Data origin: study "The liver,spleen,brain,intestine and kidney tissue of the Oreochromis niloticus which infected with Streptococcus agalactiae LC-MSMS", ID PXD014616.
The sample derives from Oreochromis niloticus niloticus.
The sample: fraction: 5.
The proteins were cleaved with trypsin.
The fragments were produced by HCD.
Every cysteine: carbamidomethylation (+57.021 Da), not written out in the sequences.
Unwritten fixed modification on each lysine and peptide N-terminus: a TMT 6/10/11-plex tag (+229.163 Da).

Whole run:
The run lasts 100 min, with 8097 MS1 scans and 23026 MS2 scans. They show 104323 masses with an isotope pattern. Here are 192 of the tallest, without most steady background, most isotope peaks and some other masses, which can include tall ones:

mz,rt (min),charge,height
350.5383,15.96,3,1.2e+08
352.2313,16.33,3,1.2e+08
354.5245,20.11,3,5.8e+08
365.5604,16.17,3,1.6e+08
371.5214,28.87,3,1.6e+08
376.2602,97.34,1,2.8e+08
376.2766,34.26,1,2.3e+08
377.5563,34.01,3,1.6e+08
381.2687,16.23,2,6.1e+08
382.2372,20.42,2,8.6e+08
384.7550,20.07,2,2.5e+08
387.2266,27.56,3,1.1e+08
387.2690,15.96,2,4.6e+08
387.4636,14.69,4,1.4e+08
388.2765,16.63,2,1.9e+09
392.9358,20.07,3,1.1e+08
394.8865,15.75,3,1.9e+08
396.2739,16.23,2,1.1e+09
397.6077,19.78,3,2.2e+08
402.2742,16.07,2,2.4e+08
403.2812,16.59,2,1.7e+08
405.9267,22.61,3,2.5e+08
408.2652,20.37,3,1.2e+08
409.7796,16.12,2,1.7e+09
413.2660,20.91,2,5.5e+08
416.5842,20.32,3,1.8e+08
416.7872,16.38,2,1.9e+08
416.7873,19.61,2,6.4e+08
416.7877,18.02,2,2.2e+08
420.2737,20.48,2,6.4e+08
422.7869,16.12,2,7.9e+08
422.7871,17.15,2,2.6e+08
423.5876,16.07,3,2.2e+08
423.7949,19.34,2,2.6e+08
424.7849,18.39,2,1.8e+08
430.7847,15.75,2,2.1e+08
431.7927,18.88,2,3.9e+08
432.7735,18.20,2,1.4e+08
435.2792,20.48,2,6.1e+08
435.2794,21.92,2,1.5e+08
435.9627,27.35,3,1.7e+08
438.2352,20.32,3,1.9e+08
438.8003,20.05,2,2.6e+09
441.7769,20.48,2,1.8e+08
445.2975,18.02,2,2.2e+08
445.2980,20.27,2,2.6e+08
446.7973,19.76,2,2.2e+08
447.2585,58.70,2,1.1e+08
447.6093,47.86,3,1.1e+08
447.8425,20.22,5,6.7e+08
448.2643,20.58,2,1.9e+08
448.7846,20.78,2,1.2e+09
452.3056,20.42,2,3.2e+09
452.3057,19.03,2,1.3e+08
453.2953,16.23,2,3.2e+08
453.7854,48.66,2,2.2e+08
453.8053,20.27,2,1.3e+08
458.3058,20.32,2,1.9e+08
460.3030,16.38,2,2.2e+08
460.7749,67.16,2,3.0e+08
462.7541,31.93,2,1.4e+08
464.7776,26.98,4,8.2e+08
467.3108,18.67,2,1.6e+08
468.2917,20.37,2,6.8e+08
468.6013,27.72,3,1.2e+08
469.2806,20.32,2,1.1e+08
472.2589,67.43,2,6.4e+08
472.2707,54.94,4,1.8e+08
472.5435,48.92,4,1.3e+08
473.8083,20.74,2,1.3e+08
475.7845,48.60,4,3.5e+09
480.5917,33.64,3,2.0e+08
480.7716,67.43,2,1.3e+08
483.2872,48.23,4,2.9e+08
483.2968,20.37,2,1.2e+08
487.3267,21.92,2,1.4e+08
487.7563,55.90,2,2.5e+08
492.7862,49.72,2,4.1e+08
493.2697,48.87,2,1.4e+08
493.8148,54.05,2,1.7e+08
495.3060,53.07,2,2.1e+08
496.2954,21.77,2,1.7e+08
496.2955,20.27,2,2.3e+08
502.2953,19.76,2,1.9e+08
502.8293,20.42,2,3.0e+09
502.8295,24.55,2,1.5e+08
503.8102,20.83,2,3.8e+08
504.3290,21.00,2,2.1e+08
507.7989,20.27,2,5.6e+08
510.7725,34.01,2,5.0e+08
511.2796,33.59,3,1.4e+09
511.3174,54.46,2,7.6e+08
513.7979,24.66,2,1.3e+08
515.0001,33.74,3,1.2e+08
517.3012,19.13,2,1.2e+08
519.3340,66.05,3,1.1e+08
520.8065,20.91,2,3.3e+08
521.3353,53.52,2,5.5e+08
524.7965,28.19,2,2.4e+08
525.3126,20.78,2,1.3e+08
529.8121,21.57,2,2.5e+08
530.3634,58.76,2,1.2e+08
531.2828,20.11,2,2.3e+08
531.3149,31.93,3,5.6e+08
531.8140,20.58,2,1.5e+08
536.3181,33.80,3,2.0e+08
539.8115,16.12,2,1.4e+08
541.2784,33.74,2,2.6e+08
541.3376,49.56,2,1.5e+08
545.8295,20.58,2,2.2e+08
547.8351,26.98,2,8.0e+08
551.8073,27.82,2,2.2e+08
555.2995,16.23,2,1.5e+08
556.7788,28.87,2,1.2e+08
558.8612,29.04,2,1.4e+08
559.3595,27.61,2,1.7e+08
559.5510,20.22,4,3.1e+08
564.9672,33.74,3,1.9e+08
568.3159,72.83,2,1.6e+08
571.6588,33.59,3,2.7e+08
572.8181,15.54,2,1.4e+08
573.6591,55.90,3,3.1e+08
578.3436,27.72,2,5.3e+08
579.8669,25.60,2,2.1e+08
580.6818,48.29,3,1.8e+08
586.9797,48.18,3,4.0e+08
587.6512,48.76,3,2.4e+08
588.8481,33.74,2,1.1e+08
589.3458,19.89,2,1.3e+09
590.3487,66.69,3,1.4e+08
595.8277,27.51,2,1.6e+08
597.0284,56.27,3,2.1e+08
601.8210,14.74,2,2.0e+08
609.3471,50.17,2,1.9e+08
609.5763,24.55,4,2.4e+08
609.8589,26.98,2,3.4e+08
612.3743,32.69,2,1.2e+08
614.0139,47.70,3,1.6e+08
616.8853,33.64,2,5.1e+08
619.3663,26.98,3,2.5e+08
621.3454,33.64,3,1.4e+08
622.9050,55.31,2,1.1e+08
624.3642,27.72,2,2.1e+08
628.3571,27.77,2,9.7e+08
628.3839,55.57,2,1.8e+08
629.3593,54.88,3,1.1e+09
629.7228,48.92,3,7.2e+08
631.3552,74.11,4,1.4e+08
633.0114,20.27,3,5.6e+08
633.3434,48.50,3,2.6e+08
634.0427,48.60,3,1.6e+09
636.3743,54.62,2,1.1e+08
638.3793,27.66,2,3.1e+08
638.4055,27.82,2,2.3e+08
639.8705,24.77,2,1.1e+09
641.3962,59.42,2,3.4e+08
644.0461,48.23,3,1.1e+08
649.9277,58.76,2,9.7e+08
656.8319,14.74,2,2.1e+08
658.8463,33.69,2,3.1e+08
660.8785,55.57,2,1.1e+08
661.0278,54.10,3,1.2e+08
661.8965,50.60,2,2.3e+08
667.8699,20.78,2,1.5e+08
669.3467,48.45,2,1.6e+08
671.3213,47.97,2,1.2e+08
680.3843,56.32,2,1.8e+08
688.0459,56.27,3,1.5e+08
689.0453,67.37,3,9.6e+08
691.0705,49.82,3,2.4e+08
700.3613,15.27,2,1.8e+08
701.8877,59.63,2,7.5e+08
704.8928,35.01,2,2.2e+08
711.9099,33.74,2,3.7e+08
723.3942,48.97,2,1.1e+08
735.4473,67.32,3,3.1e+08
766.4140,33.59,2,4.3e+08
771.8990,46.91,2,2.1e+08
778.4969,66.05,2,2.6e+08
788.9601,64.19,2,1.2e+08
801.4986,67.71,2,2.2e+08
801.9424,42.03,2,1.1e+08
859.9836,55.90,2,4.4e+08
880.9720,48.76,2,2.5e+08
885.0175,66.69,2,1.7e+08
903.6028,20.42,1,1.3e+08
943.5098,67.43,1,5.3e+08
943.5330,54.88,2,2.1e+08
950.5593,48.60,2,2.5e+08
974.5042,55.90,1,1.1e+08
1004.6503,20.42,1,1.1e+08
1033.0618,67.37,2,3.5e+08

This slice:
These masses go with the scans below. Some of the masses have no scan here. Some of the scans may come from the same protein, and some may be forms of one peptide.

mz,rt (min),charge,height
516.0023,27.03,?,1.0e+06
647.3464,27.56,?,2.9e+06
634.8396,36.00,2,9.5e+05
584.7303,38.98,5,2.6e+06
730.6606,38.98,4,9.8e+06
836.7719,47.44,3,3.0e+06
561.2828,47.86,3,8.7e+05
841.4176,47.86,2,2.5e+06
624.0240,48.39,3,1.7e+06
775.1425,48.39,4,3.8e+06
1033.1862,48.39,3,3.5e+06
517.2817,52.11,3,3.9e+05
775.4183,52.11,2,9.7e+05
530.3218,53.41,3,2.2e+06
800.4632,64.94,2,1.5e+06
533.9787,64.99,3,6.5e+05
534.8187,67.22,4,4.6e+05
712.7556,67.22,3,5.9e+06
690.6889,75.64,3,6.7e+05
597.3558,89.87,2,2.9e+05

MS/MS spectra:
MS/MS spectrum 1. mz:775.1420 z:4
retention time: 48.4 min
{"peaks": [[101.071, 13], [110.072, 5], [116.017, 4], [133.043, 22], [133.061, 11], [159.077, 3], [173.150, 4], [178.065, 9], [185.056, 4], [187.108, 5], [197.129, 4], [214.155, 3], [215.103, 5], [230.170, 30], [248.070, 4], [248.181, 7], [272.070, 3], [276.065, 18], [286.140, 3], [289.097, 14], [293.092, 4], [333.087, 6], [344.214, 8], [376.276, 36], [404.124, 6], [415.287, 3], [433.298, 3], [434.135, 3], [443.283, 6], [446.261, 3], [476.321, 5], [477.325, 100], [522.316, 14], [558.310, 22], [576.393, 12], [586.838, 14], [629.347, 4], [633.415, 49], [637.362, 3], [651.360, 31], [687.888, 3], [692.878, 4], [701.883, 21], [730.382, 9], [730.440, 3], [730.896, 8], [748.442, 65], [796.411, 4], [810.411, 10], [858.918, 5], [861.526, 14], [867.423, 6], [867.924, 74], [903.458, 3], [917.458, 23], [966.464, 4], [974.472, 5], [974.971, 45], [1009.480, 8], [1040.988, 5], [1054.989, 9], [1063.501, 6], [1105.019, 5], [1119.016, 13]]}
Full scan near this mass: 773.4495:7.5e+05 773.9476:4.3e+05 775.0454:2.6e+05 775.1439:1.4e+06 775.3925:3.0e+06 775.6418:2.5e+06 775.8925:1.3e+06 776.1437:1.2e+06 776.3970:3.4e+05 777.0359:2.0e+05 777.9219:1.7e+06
Labelled peaks:
m/z 376.28: y(1)+ +K
m/z 477.33: y(2)+ +T
m/z 576.39: y(3)+ +V
m/z 633.42: y(4)+ +G
m/z 748.44: y(5)+ +D
m/z 861.53: y(6)+ +I
m/z 344.21: b(1)+ +N
m/z 443.28: b(2)+ +V
m/z 558.31: b(3)+ +D
m/z 629.35: b(4)+ +A
m/z 522.32: b(6)++ +GK
m/z 586.84: b(7)++ +E
m/z 651.36: b(8)++ +E
m/z 701.88: b(9)++ +T
m/z 810.41: b(11)++ +GC
m/z 867.92: b(12)++ +D
m/z 917.46: b(13)++ +V
m/z 974.97: b(14)++ +D
m/z 1054.99: b(15)++ +C
m/z 1119.02: b(16)++ +Q
m/z 692.88: b(9)-H2O++
m/z 858.92: b(12)-H2O++
m/z 966.46: b(14)-NH3++
m/z 415.29: a(2)+
m/z 159.08: internal-TG
m/z 187.11: internal-VD-CO
m/z 215.10: internal-VD
m/z 248.07: internal-CD-CO
m/z 276.07: internal-CD
m/z 286.14: internal-VDA
m/z 289.10: internal-CQ
m/z 333.09: internal-GCD
m/z 404.12: internal-DCQ
m/z 434.14: internal-TGCD
m/z 101.07: immonium Q
m/z 133.04: immonium C(cam)
m/z 230.17: tag ion
Proposed sequence: NVDAGKEETGCDVDCQIDGVTK, 0.99
Source protein: Selenoprotein J (LOC100709205, A0A669DU08)

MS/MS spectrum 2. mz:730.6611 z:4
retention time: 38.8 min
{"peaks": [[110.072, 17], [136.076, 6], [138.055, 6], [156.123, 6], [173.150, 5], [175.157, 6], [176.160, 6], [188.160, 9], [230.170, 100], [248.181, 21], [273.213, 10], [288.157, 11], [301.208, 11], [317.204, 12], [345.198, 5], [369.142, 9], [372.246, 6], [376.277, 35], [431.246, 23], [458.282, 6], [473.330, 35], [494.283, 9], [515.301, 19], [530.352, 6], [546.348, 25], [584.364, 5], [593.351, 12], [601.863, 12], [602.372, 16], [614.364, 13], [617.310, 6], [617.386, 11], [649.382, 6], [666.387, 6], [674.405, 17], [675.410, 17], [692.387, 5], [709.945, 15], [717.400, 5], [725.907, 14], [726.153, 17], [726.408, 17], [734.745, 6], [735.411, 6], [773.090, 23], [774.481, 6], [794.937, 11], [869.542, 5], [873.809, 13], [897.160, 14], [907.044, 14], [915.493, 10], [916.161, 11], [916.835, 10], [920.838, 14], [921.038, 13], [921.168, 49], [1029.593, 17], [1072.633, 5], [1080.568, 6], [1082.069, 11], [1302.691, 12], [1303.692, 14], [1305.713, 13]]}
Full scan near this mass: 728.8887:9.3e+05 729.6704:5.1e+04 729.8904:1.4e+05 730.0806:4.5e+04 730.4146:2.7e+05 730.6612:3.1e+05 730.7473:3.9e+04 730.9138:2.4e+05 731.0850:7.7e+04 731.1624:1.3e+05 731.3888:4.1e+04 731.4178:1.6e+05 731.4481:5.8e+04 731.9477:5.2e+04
Labelled peaks:
m/z 376.28: y(1)+ +K
m/z 473.33: y(2)+ +P
m/z 602.37: y(3)+ +E
m/z 717.40: y(4)+ +D
m/z 601.86: y(6)++ +QK
m/z 666.39: y(7)++ +E
m/z 794.94: y(9)++ +QE
m/z 649.38: y(10)+++ +K
m/z 692.39: y(11)+++ +E
m/z 735.41: y(12)+++ +E
m/z 301.21: b(1)+ +A
m/z 372.25: b(2)+ +A
m/z 734.75: b(13)+++
m/z 773.09: b(14)+++ +D
m/z 584.36: y(3)-H2O+
m/z 593.35: y(6)-NH3++
m/z 273.21: a(1)+
m/z 725.91: precursor-H2O++++
m/z 726.15: precursor-NH3++++
m/z 230.17: tag ion
m/z 726.41: precursor-NH3++++ M+1
Proposed sequence: AALTEEEKQEEQKDEPK via the M+1 peak, 0.99
Source protein: Thioredoxin domain-containing protein 5 (TXNDC5, A0A669AZK5)

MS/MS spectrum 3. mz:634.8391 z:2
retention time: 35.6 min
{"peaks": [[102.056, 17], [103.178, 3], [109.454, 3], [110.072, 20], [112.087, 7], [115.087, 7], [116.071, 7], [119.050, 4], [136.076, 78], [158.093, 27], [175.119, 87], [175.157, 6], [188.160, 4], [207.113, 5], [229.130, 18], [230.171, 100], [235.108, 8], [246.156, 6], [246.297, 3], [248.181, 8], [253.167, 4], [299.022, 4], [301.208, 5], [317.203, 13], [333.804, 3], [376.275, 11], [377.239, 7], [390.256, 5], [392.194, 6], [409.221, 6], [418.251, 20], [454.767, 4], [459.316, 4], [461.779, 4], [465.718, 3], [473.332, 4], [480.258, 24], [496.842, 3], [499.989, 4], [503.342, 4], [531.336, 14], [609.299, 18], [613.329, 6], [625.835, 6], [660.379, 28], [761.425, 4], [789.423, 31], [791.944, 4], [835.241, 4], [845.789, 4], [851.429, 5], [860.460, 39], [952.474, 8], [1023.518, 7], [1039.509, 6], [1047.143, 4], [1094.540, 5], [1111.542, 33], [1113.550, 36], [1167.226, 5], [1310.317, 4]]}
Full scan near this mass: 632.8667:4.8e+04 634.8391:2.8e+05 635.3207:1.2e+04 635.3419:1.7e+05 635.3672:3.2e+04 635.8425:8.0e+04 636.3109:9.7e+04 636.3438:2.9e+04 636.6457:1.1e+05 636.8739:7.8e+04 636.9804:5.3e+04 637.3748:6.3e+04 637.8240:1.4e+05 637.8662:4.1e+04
Labelled peaks:
m/z 175.12: y(1)+ +R
m/z 246.16: y(2)+ +A
m/z 409.22: y(3)+ +Y
m/z 480.26: y(4)+ +A
m/z 609.30: y(5)+ +E
m/z 851.43: y(7)+ +IE
m/z 952.47: y(8)+ +T
m/z 317.20: b(1)+ +S
m/z 418.25: b(2)+ +T
m/z 531.34: b(3)+ +I
m/z 660.38: b(4)+ +E
m/z 789.42: b(5)+ +E
m/z 860.46: b(6)+ +A
m/z 1023.52: b(7)+ +Y
m/z 158.09: y(1)-NH3+
m/z 229.13: y(2)-NH3+
m/z 392.19: y(3)-NH3+
m/z 390.26: a(2)+
m/z 503.34: a(3)+
m/z 761.43: a(5)+
m/z 625.84: precursor-H2O++
m/z 207.11: internal-AY-CO
m/z 235.11: internal-AY
m/z 102.06: immonium E
m/z 112.09: immonium R-NH3
m/z 136.08: immonium Y
m/z 230.17: tag ion
Proposed sequence: STIEEAYAR, 0.99
Source protein: F-BAR domain only protein 2 (FCHO2, A0A669EFP6)

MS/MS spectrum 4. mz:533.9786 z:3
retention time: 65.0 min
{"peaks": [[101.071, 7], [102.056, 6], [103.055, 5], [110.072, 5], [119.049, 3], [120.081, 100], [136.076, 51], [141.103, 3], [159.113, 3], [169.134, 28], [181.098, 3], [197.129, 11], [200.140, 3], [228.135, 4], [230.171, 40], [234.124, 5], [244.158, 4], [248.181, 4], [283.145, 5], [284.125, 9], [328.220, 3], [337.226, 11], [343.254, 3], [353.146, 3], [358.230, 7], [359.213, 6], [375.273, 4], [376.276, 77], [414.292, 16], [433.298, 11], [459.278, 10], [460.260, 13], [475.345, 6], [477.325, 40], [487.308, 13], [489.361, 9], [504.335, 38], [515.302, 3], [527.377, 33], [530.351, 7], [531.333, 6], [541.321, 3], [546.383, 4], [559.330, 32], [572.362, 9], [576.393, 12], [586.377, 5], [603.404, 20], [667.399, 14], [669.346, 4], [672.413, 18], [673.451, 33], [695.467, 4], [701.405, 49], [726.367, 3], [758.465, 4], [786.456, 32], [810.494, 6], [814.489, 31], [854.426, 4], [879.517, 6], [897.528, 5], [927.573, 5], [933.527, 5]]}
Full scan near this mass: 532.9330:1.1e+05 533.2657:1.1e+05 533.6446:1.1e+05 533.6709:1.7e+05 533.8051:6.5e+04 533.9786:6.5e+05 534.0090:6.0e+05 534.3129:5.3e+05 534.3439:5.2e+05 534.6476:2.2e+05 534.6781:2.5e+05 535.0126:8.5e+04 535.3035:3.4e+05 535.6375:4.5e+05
Labelled peaks:
m/z 376.28: y(1)+ +K
m/z 504.34: y(2)+ +Q
m/z 667.40: y(3)+ +Y
m/z 359.21: b(1)+ +E
m/z 460.26: b(2)+ +T
m/z 559.33: b(3)+ +V
m/z 672.41: b(4)+ +L
m/z 786.46: b(5)+ +N
m/z 933.53: b(6)+ +F
m/z 487.31: y(2)-NH3+
m/z 244.16: y(2)-NH3++
m/z 541.32: b(3)-H2O+
m/z 531.33: a(3)+
m/z 758.47: a(5)+
m/z 200.14: internal-LN-CO
m/z 228.14: internal-LN
m/z 101.07: immonium Q
m/z 102.06: immonium E
m/z 120.08: immonium F
m/z 136.08: immonium Y
m/z 230.17: tag ion
Proposed sequence: ETVLNFYQK, 0.99
Source protein: 2-oxoisovalerate dehydrogenase subunit alpha (BCKDHA, I3J891)

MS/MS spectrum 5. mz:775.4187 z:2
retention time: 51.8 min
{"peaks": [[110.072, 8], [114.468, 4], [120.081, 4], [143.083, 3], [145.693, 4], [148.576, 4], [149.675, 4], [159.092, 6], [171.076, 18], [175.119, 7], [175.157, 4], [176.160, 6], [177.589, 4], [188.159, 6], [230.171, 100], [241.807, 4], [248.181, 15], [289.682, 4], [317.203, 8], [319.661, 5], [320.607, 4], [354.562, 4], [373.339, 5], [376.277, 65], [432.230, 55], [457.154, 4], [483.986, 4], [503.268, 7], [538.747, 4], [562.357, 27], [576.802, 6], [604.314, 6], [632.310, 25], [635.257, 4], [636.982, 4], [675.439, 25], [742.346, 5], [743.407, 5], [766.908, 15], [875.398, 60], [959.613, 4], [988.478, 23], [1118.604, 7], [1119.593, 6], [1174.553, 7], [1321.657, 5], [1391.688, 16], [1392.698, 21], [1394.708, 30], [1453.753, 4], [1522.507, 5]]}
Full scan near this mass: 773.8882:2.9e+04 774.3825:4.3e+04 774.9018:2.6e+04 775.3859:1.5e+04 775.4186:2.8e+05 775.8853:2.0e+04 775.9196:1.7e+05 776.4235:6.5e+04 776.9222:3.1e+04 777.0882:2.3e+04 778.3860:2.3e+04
Labelled peaks:
m/z 376.28: y(1)+ +K
m/z 562.36: y(2)+ +W
m/z 675.44: y(3)+ +I
m/z 1118.60: y(7)+
m/z 317.20: b(1)+ +S
m/z 432.23: b(2)+ +D
m/z 503.27: b(3)+ +A
m/z 632.31: b(4)+ +E
m/z 875.40: b(6)+ +QD
m/z 988.48: b(7)+ +I
m/z 1174.55: b(8)+ +W
m/z 604.31: a(4)+
m/z 766.91: precursor-NH3++
m/z 159.09: immonium W
m/z 230.17: tag ion
Proposed sequence: SDAEQDIWK, 0.99
Source protein: Protein transport protein Sec31A (SEC31B, I3KGK6)

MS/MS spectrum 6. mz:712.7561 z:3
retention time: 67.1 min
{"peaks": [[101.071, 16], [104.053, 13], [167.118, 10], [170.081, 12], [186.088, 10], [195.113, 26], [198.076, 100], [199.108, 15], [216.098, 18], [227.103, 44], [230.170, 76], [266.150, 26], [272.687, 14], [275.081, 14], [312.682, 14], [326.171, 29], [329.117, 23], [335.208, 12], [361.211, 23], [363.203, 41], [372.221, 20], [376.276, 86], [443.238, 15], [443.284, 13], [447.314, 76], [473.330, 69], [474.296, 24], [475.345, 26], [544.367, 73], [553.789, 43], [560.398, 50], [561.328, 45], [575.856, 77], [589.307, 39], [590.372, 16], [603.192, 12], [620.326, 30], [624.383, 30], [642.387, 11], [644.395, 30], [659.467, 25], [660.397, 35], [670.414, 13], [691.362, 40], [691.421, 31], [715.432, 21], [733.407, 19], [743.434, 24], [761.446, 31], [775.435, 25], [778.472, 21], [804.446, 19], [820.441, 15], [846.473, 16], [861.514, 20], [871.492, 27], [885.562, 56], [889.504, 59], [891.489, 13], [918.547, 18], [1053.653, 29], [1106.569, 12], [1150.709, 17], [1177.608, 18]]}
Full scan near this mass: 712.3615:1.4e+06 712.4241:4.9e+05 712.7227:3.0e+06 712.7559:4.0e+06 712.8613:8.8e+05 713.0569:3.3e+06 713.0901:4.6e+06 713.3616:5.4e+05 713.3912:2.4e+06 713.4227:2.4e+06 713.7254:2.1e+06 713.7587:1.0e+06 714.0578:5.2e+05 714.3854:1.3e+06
Labelled peaks:
m/z 376.28: y(1)+ +K
m/z 447.31: y(2)+ +A
m/z 560.40: y(3)+ +I
m/z 659.47: y(4)+ +V
m/z 885.56: y(6)+ +PE
m/z 443.28: y(6)++
m/z 1053.65: y(8)+ +PA
m/z 1150.71: y(9)+ +P
m/z 575.86: y(9)++
m/z 624.38: y(10)++ +P
m/z 361.21: b(1)+ +M
m/z 474.30: b(2)+ +L
m/z 561.33: b(3)+ +S
m/z 660.40: b(4)+ +V
m/z 761.45: b(5)+ +T
m/z 889.50: b(6)+ +Q
m/z 642.39: b(4)-H2O+
m/z 743.43: b(5)-H2O+
m/z 871.49: b(6)-H2O+
m/z 861.51: a(6)+
m/z 266.15: internal-PPA
m/z 326.17: internal-PEV
m/z 363.20: internal-PPPA
m/z 101.07: immonium Q
m/z 104.05: immonium M
m/z 230.17: tag ion
Proposed sequence: MLSVTQPPPAPEVIAK, 0.99
Source protein: FERM domain containing kindlin 3b (FERMT3, I3JCW0)

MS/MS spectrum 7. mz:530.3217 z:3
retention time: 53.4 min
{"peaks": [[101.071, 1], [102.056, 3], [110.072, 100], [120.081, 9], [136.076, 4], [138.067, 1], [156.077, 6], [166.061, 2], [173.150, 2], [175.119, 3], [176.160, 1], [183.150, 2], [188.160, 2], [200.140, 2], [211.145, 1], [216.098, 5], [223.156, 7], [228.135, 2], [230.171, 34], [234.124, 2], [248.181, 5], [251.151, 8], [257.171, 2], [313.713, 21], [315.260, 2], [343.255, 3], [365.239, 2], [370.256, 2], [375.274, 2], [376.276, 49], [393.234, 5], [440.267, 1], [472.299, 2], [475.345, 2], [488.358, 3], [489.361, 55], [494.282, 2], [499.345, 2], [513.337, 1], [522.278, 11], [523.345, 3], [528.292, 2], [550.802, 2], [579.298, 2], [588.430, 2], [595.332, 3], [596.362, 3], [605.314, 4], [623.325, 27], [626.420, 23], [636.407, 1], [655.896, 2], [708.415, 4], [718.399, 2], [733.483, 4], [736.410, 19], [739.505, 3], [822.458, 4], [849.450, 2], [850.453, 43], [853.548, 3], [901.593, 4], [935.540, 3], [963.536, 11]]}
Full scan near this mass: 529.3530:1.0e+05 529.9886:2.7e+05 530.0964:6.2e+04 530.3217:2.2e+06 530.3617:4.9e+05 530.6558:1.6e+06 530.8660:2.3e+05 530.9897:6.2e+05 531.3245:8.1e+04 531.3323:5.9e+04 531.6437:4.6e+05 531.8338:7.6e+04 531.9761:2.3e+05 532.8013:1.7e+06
Labelled peaks:
m/z 376.28: y(1)+ +K
m/z 489.36: y(2)+ +L
m/z 626.42: y(3)+ +H
m/z 313.71: y(3)++
m/z 739.51: y(4)+ +I
m/z 370.26: y(4)++
m/z 853.55: y(5)+ +N
m/z 393.23: b(1)+ +Y
m/z 522.28: b(2)+ +E
m/z 623.33: b(3)+ +T
m/z 736.41: b(4)+ +I
m/z 850.45: b(5)+ +N
m/z 963.54: b(6)+ +I
m/z 550.80: b(7)++ +H
m/z 605.31: b(3)-H2O+
m/z 718.40: b(4)-H2O+
m/z 365.24: a(1)+
m/z 494.28: a(2)+
m/z 595.33: a(3)+
m/z 708.42: a(4)+
m/z 822.46: a(5)+
m/z 935.54: a(6)+
m/z 200.14: internal-IN-CO
m/z 223.16: internal-IH-CO
m/z 228.14: internal-IN
m/z 251.15: internal-IH
m/z 102.06: immonium E
m/z 110.07: immonium H
m/z 136.08: immonium Y
m/z 230.17: tag ion
Proposed sequence: YETINIHLK, 0.99
Source protein: Glutathione S-transferase omega (GSTO1, A0A669E3L1)

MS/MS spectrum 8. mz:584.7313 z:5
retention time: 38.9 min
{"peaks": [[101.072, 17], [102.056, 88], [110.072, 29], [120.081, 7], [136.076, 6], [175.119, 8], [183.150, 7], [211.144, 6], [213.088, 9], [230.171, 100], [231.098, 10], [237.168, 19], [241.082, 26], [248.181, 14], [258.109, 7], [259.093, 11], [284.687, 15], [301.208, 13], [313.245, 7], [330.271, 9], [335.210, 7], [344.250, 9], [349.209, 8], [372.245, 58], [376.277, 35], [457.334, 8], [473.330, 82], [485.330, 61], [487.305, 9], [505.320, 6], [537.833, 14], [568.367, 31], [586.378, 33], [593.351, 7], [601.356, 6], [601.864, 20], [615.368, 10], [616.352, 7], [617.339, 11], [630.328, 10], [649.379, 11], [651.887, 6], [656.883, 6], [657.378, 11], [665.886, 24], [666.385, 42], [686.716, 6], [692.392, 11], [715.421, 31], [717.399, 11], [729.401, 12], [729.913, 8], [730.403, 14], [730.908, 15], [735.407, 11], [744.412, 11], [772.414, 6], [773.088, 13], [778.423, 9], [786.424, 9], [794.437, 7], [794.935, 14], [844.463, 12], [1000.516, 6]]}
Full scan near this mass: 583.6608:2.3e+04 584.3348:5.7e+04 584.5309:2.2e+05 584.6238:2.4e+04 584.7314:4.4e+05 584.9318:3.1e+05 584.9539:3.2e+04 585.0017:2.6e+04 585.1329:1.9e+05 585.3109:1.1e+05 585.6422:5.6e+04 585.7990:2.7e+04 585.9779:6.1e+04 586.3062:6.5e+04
Labelled peaks:
m/z 376.28: y(1)+ +K
m/z 473.33: y(2)+ +P
m/z 237.17: y(2)++
m/z 717.40: y(4)+ +DE
m/z 537.83: y(5)++ +K
m/z 601.86: y(6)++ +Q
m/z 666.39: y(7)++ +E
m/z 730.91: y(8)++ +E
m/z 794.94: y(9)++ +Q
m/z 649.38: y(10)+++ +K
m/z 692.39: y(11)+++ +E
m/z 735.41: y(12)+++ +E
m/z 778.42: y(13)+++ +E
m/z 301.21: b(1)+ +A
m/z 372.25: b(2)+ +A
m/z 485.33: b(3)+ +L
m/z 586.38: b(4)+ +T
m/z 715.42: b(5)+ +E
m/z 844.46: b(6)+ +E
m/z 665.89: b(8)++ +EK
m/z 729.91: b(9)++ +Q
m/z 794.44: b(10)++ +E
m/z 773.09: b(14)+++
m/z 593.35: y(6)-NH3++
m/z 786.42: y(9)-NH3++
m/z 568.37: b(4)-H2O+
m/z 656.88: b(8)-H2O++
m/z 657.38: b(8)-NH3++
m/z 344.25: a(2)+
m/z 457.33: a(3)+
m/z 213.09: internal-TE-H2O
m/z 231.10: internal-TE
m/z 241.08: internal-EE-H2O
m/z 258.11: internal-QE
m/z 259.09: internal-EE
m/z 487.31: internal-EK
m/z 601.36: internal-QKD
m/z 615.37: internal-EKQ
m/z 616.35: internal-EEK
m/z 744.41: internal-EEKQ
m/z 101.07: immonium Q
m/z 102.06: immonium E
m/z 230.17: tag ion
Proposed sequence: AALTEEEKQEEQKDEPK via the M+1 peak, 0.99
Source protein: Thioredoxin domain-containing protein 5 (TXNDC5, A0A669AZK5)

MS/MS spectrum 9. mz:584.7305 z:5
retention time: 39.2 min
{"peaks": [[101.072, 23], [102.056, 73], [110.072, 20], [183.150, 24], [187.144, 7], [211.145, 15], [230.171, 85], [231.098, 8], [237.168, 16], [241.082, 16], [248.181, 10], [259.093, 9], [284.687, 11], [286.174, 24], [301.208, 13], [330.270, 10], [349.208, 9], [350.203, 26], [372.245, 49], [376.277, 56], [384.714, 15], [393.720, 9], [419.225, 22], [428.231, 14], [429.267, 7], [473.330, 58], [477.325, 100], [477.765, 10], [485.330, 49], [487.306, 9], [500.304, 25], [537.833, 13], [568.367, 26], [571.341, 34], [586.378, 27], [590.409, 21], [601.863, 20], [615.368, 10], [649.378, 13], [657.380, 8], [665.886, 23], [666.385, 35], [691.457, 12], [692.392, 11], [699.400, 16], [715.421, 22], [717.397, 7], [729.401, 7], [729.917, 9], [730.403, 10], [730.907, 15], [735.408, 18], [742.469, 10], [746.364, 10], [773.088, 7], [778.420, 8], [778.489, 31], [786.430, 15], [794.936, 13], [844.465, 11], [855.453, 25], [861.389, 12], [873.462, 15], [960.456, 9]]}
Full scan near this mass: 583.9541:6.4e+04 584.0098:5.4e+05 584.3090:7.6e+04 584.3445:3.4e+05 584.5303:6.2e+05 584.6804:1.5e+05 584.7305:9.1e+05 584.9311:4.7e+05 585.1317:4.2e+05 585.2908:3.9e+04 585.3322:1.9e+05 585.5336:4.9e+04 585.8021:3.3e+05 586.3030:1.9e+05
Labelled peaks:
m/z 376.28: y(1)+ +K
m/z 473.33: y(2)+ +P
m/z 237.17: y(2)++
m/z 717.40: y(4)+ +DE
m/z 537.83: y(5)++ +K
m/z 601.86: y(6)++ +Q
m/z 666.39: y(7)++ +E
m/z 730.91: y(8)++ +E
m/z 794.94: y(9)++ +Q
m/z 649.38: y(10)+++ +K
m/z 692.39: y(11)+++ +E
m/z 735.41: y(12)+++ +E
m/z 778.42: y(13)+++ +E
m/z 301.21: b(1)+ +A
m/z 372.25: b(2)+ +A
m/z 485.33: b(3)+ +L
m/z 586.38: b(4)+ +T
m/z 715.42: b(5)+ +E
m/z 844.47: b(6)+ +E
m/z 665.89: b(8)++ +EK
m/z 729.92: b(9)++ +Q
m/z 773.09: b(14)+++
m/z 568.37: b(4)-H2O+
m/z 657.38: b(8)-NH3++
m/z 231.10: internal-TE
m/z 241.08: internal-EE-H2O
m/z 259.09: internal-EE
m/z 286.17: internal-ALT
m/z 487.31: internal-EK
m/z 615.37: internal-EKQ
m/z 101.07: immonium Q
m/z 102.06: immonium E
m/z 230.17: tag ion
Proposed sequence: AALTEEEKQEEQKDEPK via the M+1 peak, 0.99
Source protein: Thioredoxin domain-containing protein 5 (TXNDC5, A0A669AZK5)

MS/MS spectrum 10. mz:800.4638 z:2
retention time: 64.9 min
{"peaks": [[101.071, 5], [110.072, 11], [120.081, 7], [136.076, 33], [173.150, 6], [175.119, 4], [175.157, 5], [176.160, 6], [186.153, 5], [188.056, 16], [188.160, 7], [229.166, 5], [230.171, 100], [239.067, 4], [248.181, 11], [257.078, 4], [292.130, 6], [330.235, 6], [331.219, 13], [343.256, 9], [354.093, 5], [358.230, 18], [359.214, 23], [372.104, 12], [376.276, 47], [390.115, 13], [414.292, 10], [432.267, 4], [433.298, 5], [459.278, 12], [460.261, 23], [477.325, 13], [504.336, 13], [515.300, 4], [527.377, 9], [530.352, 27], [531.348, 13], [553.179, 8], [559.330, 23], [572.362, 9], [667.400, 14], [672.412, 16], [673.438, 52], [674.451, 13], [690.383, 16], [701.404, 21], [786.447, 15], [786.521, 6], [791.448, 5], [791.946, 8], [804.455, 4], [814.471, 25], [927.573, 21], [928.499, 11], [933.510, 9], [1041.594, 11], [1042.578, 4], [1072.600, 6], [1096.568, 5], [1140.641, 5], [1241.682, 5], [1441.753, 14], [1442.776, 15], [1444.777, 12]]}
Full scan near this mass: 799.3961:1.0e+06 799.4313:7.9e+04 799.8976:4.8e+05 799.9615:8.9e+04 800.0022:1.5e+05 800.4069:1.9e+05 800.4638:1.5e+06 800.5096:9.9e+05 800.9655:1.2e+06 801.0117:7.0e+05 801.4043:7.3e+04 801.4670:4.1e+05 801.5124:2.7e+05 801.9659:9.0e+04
The same neutral mass as scan 4, at another charge and at about the same time. Recurring here: that scan's b(1)+, b(2)+, b(3)+, b(4)+, b(5)+, y(1)+, y(2)+ and y(3)+.
Labelled peaks:
m/z 376.28: y(1)+ +K
m/z 504.34: y(2)+ +Q
m/z 667.40: y(3)+ +Y
m/z 814.47: y(4)+ +F
m/z 928.50: y(5)+ +N
m/z 1041.59: y(6)+ +L
m/z 359.21: b(1)+ +E
m/z 460.26: b(2)+ +T
m/z 559.33: b(3)+ +V
m/z 672.41: b(4)+ +L
m/z 786.45: b(5)+ +N
m/z 331.22: a(1)+
m/z 432.27: a(2)+
m/z 791.45: precursor-H2O++
m/z 791.95: precursor-NH3++
m/z 101.07: immonium Q
m/z 120.08: immonium F
m/z 136.08: immonium Y
m/z 230.17: tag ion
Proposed sequence: ETVLNFYQK, 0.99
Source protein: 2-oxoisovalerate dehydrogenase subunit alpha (BCKDHA, I3J891)

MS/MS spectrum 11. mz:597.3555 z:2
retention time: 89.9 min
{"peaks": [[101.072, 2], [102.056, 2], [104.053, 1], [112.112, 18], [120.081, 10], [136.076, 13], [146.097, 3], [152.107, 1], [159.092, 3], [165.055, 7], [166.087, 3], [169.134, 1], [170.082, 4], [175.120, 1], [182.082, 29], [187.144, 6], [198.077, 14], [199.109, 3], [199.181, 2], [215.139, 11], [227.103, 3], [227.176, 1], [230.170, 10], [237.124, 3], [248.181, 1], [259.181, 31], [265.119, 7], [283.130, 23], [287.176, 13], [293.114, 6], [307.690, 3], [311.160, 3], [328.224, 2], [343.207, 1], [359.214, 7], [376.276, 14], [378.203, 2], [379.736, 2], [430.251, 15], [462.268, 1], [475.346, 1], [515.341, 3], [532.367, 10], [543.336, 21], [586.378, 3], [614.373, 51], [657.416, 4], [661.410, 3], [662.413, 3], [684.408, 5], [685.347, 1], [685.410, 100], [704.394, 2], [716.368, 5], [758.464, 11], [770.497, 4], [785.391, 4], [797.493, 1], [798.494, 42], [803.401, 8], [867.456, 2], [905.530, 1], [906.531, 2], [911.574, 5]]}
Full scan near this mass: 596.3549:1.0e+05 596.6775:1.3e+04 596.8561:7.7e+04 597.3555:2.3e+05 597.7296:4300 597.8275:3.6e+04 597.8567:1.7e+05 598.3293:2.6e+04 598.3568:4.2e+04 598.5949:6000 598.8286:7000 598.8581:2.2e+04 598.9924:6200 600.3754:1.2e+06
Labelled peaks:
m/z 182.08: y(1)+ +Y
m/z 283.13: y(2)+ +T
m/z 359.21: b(1)+ +E
m/z 430.25: b(2)+ +A
m/z 543.34: b(3)+ +L
m/z 614.37: b(4)+ +A
m/z 685.41: b(5)+ +A
m/z 798.49: b(6)+ +L
m/z 911.57: b(7)+ +L
m/z 265.12: y(2)-H2O+
m/z 378.20: y(3)-H2O+
m/z 515.34: a(3)+
m/z 586.38: a(4)+
m/z 657.42: a(5)+
m/z 770.50: a(6)+
m/z 187.14: internal-LT-CO
m/z 199.18: internal-LL-CO
m/z 215.14: internal-LT
m/z 227.18: internal-LL
m/z 328.22: internal-LLT
m/z 102.06: immonium E
m/z 136.08: immonium Y
m/z 230.17: tag ion
Proposed sequence: EALAALLTY, 0.99
Source protein: Protein transport protein Sec31A (SEC31B, I3KGK6)

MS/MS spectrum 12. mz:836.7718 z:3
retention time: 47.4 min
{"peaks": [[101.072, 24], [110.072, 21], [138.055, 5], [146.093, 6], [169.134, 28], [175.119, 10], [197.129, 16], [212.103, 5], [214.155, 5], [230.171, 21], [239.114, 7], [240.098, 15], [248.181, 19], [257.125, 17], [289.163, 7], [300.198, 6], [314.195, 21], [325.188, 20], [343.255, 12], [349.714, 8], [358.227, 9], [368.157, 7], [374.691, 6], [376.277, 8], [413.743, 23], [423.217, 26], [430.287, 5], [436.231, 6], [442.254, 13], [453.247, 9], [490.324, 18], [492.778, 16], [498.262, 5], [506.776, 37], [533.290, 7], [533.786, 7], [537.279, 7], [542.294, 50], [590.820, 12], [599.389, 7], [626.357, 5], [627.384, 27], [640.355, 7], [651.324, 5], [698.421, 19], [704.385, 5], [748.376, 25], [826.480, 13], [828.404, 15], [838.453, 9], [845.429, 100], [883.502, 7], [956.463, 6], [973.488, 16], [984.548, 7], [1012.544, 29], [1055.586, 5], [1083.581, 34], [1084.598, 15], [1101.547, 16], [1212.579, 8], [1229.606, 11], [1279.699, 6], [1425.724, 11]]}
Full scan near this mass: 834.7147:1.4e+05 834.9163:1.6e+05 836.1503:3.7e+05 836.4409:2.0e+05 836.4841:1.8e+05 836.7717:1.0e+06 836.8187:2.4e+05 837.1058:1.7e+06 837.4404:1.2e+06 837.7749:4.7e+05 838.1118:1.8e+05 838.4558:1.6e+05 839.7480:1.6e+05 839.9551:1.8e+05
Labelled peaks:
m/z 175.12: y(1)+ +R
m/z 289.16: y(2)+ +N
m/z 436.23: y(3)+ +F
m/z 537.28: y(4)+ +T
m/z 651.32: y(5)+ +N
m/z 748.38: y(6)+ +P
m/z 374.69: y(6)++
m/z 845.43: y(7)+ +P
m/z 423.22: y(7)++
m/z 973.49: y(8)+ +Q
m/z 1101.55: y(9)+ +Q
m/z 1229.61: y(10)+ +Q
m/z 1425.72: y(12)+ +PV
m/z 343.26: b(1)+ +L
m/z 490.32: b(2)+ +F
m/z 627.38: b(3)+ +H
m/z 314.20: b(3)++
m/z 698.42: b(4)+ +A
m/z 349.71: b(4)++
m/z 826.48: b(5)+ +Q
m/z 413.74: b(5)++
m/z 883.50: b(6)+ +G
m/z 442.25: b(6)++
m/z 1012.54: b(7)+ +E
m/z 506.78: b(7)++
m/z 1083.58: b(8)+ +A
m/z 542.29: b(8)++
m/z 590.82: b(9)++ +P
m/z 1279.70: b(10)+ +V
m/z 640.36: b(10)++
m/z 704.39: b(11)++ +Q
m/z 828.40: y(7)-NH3+
m/z 956.46: y(8)-NH3+
m/z 1212.58: y(10)-NH3+
m/z 498.26: b(7)-NH3++
m/z 533.29: b(8)-H2O++
m/z 533.79: b(8)-NH3++
m/z 599.39: a(3)+
m/z 984.55: a(7)+
m/z 1055.59: a(8)+
m/z 169.13: internal-PV-CO
m/z 197.13: internal-PV
m/z 212.10: internal-PN
m/z 257.13: internal-QQ
m/z 325.19: internal-PVQ
m/z 453.25: internal-PVQQ
m/z 101.07: immonium Q
m/z 110.07: immonium H
m/z 230.17: tag ion
Proposed sequence: LFHAQGEAPVQQQPPNTFNR, 0.99
Source protein: Protein transport protein Sec31A (SEC31B, I3KGK6)

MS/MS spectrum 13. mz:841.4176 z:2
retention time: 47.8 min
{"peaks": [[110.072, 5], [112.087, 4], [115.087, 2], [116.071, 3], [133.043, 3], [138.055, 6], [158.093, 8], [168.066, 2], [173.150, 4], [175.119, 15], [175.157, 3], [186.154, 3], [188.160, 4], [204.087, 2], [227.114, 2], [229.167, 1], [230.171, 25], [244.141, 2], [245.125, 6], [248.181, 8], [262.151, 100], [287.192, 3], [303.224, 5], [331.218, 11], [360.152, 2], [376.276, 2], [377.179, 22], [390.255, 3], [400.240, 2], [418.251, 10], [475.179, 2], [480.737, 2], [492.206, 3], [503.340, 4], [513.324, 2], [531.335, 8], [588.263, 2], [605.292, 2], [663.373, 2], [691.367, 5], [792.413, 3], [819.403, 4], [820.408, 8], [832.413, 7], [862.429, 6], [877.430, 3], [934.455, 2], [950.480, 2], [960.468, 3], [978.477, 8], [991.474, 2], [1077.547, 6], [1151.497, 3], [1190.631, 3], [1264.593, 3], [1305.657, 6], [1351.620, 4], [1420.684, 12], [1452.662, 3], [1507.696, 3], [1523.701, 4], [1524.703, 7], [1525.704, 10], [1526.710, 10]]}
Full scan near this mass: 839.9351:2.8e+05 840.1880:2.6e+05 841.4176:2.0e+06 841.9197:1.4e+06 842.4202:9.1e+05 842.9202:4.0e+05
Labelled peaks:
m/z 175.12: y(1)+ +R
m/z 262.15: y(2)+ +S
m/z 377.18: y(3)+ +D
m/z 492.21: y(4)+ +D
m/z 605.29: y(5)+ +L
m/z 862.43: y(8)+ +GTV
m/z 991.47: y(9)+ +E
m/z 1151.50: y(10)+ +C
m/z 1264.59: y(11)+ +L
m/z 1351.62: y(12)+ +S
m/z 331.22: b(1)+ +T
m/z 418.25: b(2)+ +S
m/z 531.34: b(3)+ +L
m/z 691.37: b(4)+ +C
m/z 820.41: b(5)+ +E
m/z 877.43: b(6)+ +G
m/z 978.48: b(7)+ +T
m/z 1077.55: b(8)+ +V
m/z 1190.63: b(9)+ +L
m/z 1305.66: b(10)+ +D
m/z 1420.68: b(11)+ +D
m/z 158.09: y(1)-NH3+
m/z 244.14: y(2)-H2O+
m/z 245.13: y(2)-NH3+
m/z 360.15: y(3)-NH3+
m/z 475.18: y(4)-NH3+
m/z 588.26: y(5)-NH3+
m/z 400.24: b(2)-H2O+
m/z 513.32: b(3)-H2O+
m/z 960.47: b(7)-H2O+
m/z 303.22: a(1)+
m/z 390.26: a(2)+
m/z 503.34: a(3)+
m/z 663.37: a(4)+
m/z 792.41: a(5)+
m/z 950.48: a(7)+
m/z 832.41: precursor-H2O++
m/z 112.09: immonium R-NH3
m/z 133.04: immonium C(cam)
m/z 230.17: tag ion
Proposed sequence: TSLCEGTVLDDSR, 0.99
Source protein: peptidylprolyl isomerase (AIP, I3KBB5)

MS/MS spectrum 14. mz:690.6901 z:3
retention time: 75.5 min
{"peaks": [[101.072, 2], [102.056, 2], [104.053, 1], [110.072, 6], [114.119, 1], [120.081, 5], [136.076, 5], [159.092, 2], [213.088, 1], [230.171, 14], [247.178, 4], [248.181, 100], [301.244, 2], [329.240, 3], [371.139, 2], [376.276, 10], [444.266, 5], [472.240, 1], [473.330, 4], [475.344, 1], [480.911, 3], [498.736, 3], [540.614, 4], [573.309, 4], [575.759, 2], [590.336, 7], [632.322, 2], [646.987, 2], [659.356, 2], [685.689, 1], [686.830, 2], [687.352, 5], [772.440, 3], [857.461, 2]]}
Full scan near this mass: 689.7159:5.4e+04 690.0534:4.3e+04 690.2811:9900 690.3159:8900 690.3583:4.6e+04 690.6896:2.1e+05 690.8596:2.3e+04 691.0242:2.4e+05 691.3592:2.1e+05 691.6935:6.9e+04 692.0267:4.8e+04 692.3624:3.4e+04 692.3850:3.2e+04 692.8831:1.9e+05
Labelled peaks: -
Proposed sequence: unassigned

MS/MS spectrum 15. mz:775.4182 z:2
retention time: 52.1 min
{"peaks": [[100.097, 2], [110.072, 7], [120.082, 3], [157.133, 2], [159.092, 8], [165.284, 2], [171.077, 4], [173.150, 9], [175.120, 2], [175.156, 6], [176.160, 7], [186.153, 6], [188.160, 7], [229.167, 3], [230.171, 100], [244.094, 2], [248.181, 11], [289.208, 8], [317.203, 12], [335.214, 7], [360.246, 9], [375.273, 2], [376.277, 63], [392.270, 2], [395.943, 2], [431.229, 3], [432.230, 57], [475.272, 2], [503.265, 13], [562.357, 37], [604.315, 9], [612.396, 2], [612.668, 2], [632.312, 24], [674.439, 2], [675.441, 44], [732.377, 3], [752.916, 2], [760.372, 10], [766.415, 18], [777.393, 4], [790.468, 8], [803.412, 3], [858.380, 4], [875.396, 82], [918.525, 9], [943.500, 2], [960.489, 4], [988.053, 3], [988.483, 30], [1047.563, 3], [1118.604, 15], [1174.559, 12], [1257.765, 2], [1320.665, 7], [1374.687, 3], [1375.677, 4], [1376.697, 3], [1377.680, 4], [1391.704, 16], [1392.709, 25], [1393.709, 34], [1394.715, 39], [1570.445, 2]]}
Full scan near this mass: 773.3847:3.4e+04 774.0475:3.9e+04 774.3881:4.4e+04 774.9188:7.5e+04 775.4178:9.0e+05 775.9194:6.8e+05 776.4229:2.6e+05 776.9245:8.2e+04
Same precursor as scan 5 and at about the same time. Shared peaks include scan 5's b(4)+, b(6)+, b(7)+, b(8)+, y(1)+, y(2)+, y(3)+ and y(7)+.
Labelled peaks:
m/z 376.28: y(1)+ +K
m/z 562.36: y(2)+ +W
m/z 675.44: y(3)+ +I
m/z 790.47: y(4)+ +D
m/z 918.53: y(5)+ +Q
m/z 1047.56: y(6)+ +E
m/z 1118.60: y(7)+ +A
m/z 317.20: b(1)+ +S
m/z 432.23: b(2)+ +D
m/z 503.27: b(3)+ +A
m/z 632.31: b(4)+ +E
m/z 760.37: b(5)+ +Q
m/z 875.40: b(6)+ +D
m/z 988.48: b(7)+ +I
m/z 1174.56: b(8)+ +W
m/z 289.21: a(1)+
m/z 475.27: a(3)+
m/z 604.32: a(4)+
m/z 732.38: a(5)+
m/z 960.49: a(7)+
m/z 766.42: precursor-H2O++
m/z 244.09: internal-QD
m/z 159.09: immonium W
m/z 230.17: tag ion
Proposed sequence: SDAEQDIWK, 0.99
Source protein: Protein transport protein Sec31A (SEC31B, I3KGK6)

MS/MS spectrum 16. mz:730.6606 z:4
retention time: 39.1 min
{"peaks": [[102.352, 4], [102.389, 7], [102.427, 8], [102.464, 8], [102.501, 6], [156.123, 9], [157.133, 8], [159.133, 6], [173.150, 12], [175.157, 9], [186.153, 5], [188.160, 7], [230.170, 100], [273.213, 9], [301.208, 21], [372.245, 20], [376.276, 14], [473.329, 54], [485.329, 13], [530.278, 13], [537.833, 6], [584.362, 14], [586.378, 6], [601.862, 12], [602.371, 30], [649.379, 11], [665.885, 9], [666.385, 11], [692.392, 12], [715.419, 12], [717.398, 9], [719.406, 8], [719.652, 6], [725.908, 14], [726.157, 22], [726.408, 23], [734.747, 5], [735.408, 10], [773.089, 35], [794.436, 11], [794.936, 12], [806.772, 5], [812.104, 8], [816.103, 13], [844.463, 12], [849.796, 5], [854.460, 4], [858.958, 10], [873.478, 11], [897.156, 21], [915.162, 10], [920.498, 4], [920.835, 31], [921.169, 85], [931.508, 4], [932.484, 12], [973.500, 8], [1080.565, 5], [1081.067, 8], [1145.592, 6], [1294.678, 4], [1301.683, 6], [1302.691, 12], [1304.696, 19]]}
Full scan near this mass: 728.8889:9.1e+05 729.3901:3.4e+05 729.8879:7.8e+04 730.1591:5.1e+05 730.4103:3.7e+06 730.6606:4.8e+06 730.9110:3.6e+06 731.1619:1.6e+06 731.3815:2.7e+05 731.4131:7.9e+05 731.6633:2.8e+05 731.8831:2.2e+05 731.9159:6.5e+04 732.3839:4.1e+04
Labelled peaks:
m/z 376.28: y(1)+ +K
m/z 473.33: y(2)+ +P
m/z 602.37: y(3)+ +E
m/z 717.40: y(4)+ +D
m/z 537.83: y(5)++ +K
m/z 601.86: y(6)++ +Q
m/z 666.39: y(7)++ +E
m/z 794.94: y(9)++ +QE
m/z 649.38: y(10)+++ +K
m/z 692.39: y(11)+++ +E
m/z 735.41: y(12)+++ +E
m/z 812.10: y(14)+++ +TE
m/z 849.80: y(15)+++ +L
m/z 873.48: y(16)+++ +A
m/z 301.21: b(1)+ +A
m/z 372.25: b(2)+ +A
m/z 485.33: b(3)+ +L
m/z 586.38: b(4)+ +T
m/z 715.42: b(5)+ +E
m/z 844.46: b(6)+ +E
m/z 973.50: b(7)+ +E
m/z 665.89: b(8)++ +K
m/z 794.44: b(10)++ +QE
m/z 858.96: b(11)++ +E
m/z 734.75: b(13)+++ +QK
m/z 773.09: b(14)+++ +D
m/z 816.10: b(15)+++ +E
m/z 584.36: y(3)-H2O+
m/z 273.21: a(1)+
m/z 725.91: precursor-H2O++++
m/z 726.16: precursor-NH3++++
m/z 230.17: tag ion
m/z 726.41: precursor-NH3++++ M+1
Proposed sequence: AALTEEEKQEEQKDEPK via the M+1 peak, 0.99
Source protein: Thioredoxin domain-containing protein 5 (TXNDC5, A0A669AZK5)

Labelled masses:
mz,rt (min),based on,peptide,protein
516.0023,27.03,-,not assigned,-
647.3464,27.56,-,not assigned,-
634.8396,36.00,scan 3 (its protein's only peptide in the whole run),STIEEAYAR,FCHO2 (rests on one peptide)
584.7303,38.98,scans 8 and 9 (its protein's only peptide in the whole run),AALTEEEKQEEQKDEPK via the M+1 peak,TXNDC5 (rests on one peptide)
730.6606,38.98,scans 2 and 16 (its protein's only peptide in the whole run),AALTEEEKQEEQKDEPK via the M+1 peak,TXNDC5 (rests on one peptide)
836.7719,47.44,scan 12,LFHAQGEAPVQQQPPNTFNR,SEC31B
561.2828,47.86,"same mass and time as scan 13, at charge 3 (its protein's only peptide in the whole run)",TSLCEGTVLDDSR,AIP (rests on one peptide)
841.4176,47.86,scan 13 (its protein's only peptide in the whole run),TSLCEGTVLDDSR,AIP (rests on one peptide)
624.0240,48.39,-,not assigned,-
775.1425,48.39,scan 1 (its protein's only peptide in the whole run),NVDAGKEETGCDVDCQIDGVTK,Selenoprotein J (A0A669DU08) (rests on one peptide)
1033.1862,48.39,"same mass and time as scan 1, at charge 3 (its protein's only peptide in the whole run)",NVDAGKEETGCDVDCQIDGVTK,Selenoprotein J (A0A669DU08) (rests on one peptide)
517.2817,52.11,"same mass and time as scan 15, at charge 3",SDAEQDIWK,SEC31B
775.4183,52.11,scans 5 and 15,SDAEQDIWK,SEC31B
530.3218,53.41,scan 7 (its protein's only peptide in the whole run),YETINIHLK,GSTO1 (rests on one peptide)
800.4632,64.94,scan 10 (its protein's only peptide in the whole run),ETVLNFYQK,BCKDHA (rests on one peptide)
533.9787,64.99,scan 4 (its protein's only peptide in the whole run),ETVLNFYQK,BCKDHA (rests on one peptide)
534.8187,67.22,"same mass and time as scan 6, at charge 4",MLSVTQPPPAPEVIAK,FERMT3
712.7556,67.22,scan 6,MLSVTQPPPAPEVIAK,FERMT3
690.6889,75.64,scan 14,not assigned,-
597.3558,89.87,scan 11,EALAALLTY,SEC31B

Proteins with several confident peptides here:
- Scans 5, 11, 12 and 15: 3 peptides of Protein transport protein Sec31A (SEC31B, I3KGK6). These scans cover residues 464-472, 651-659 and 786-805 of its 1217 residues.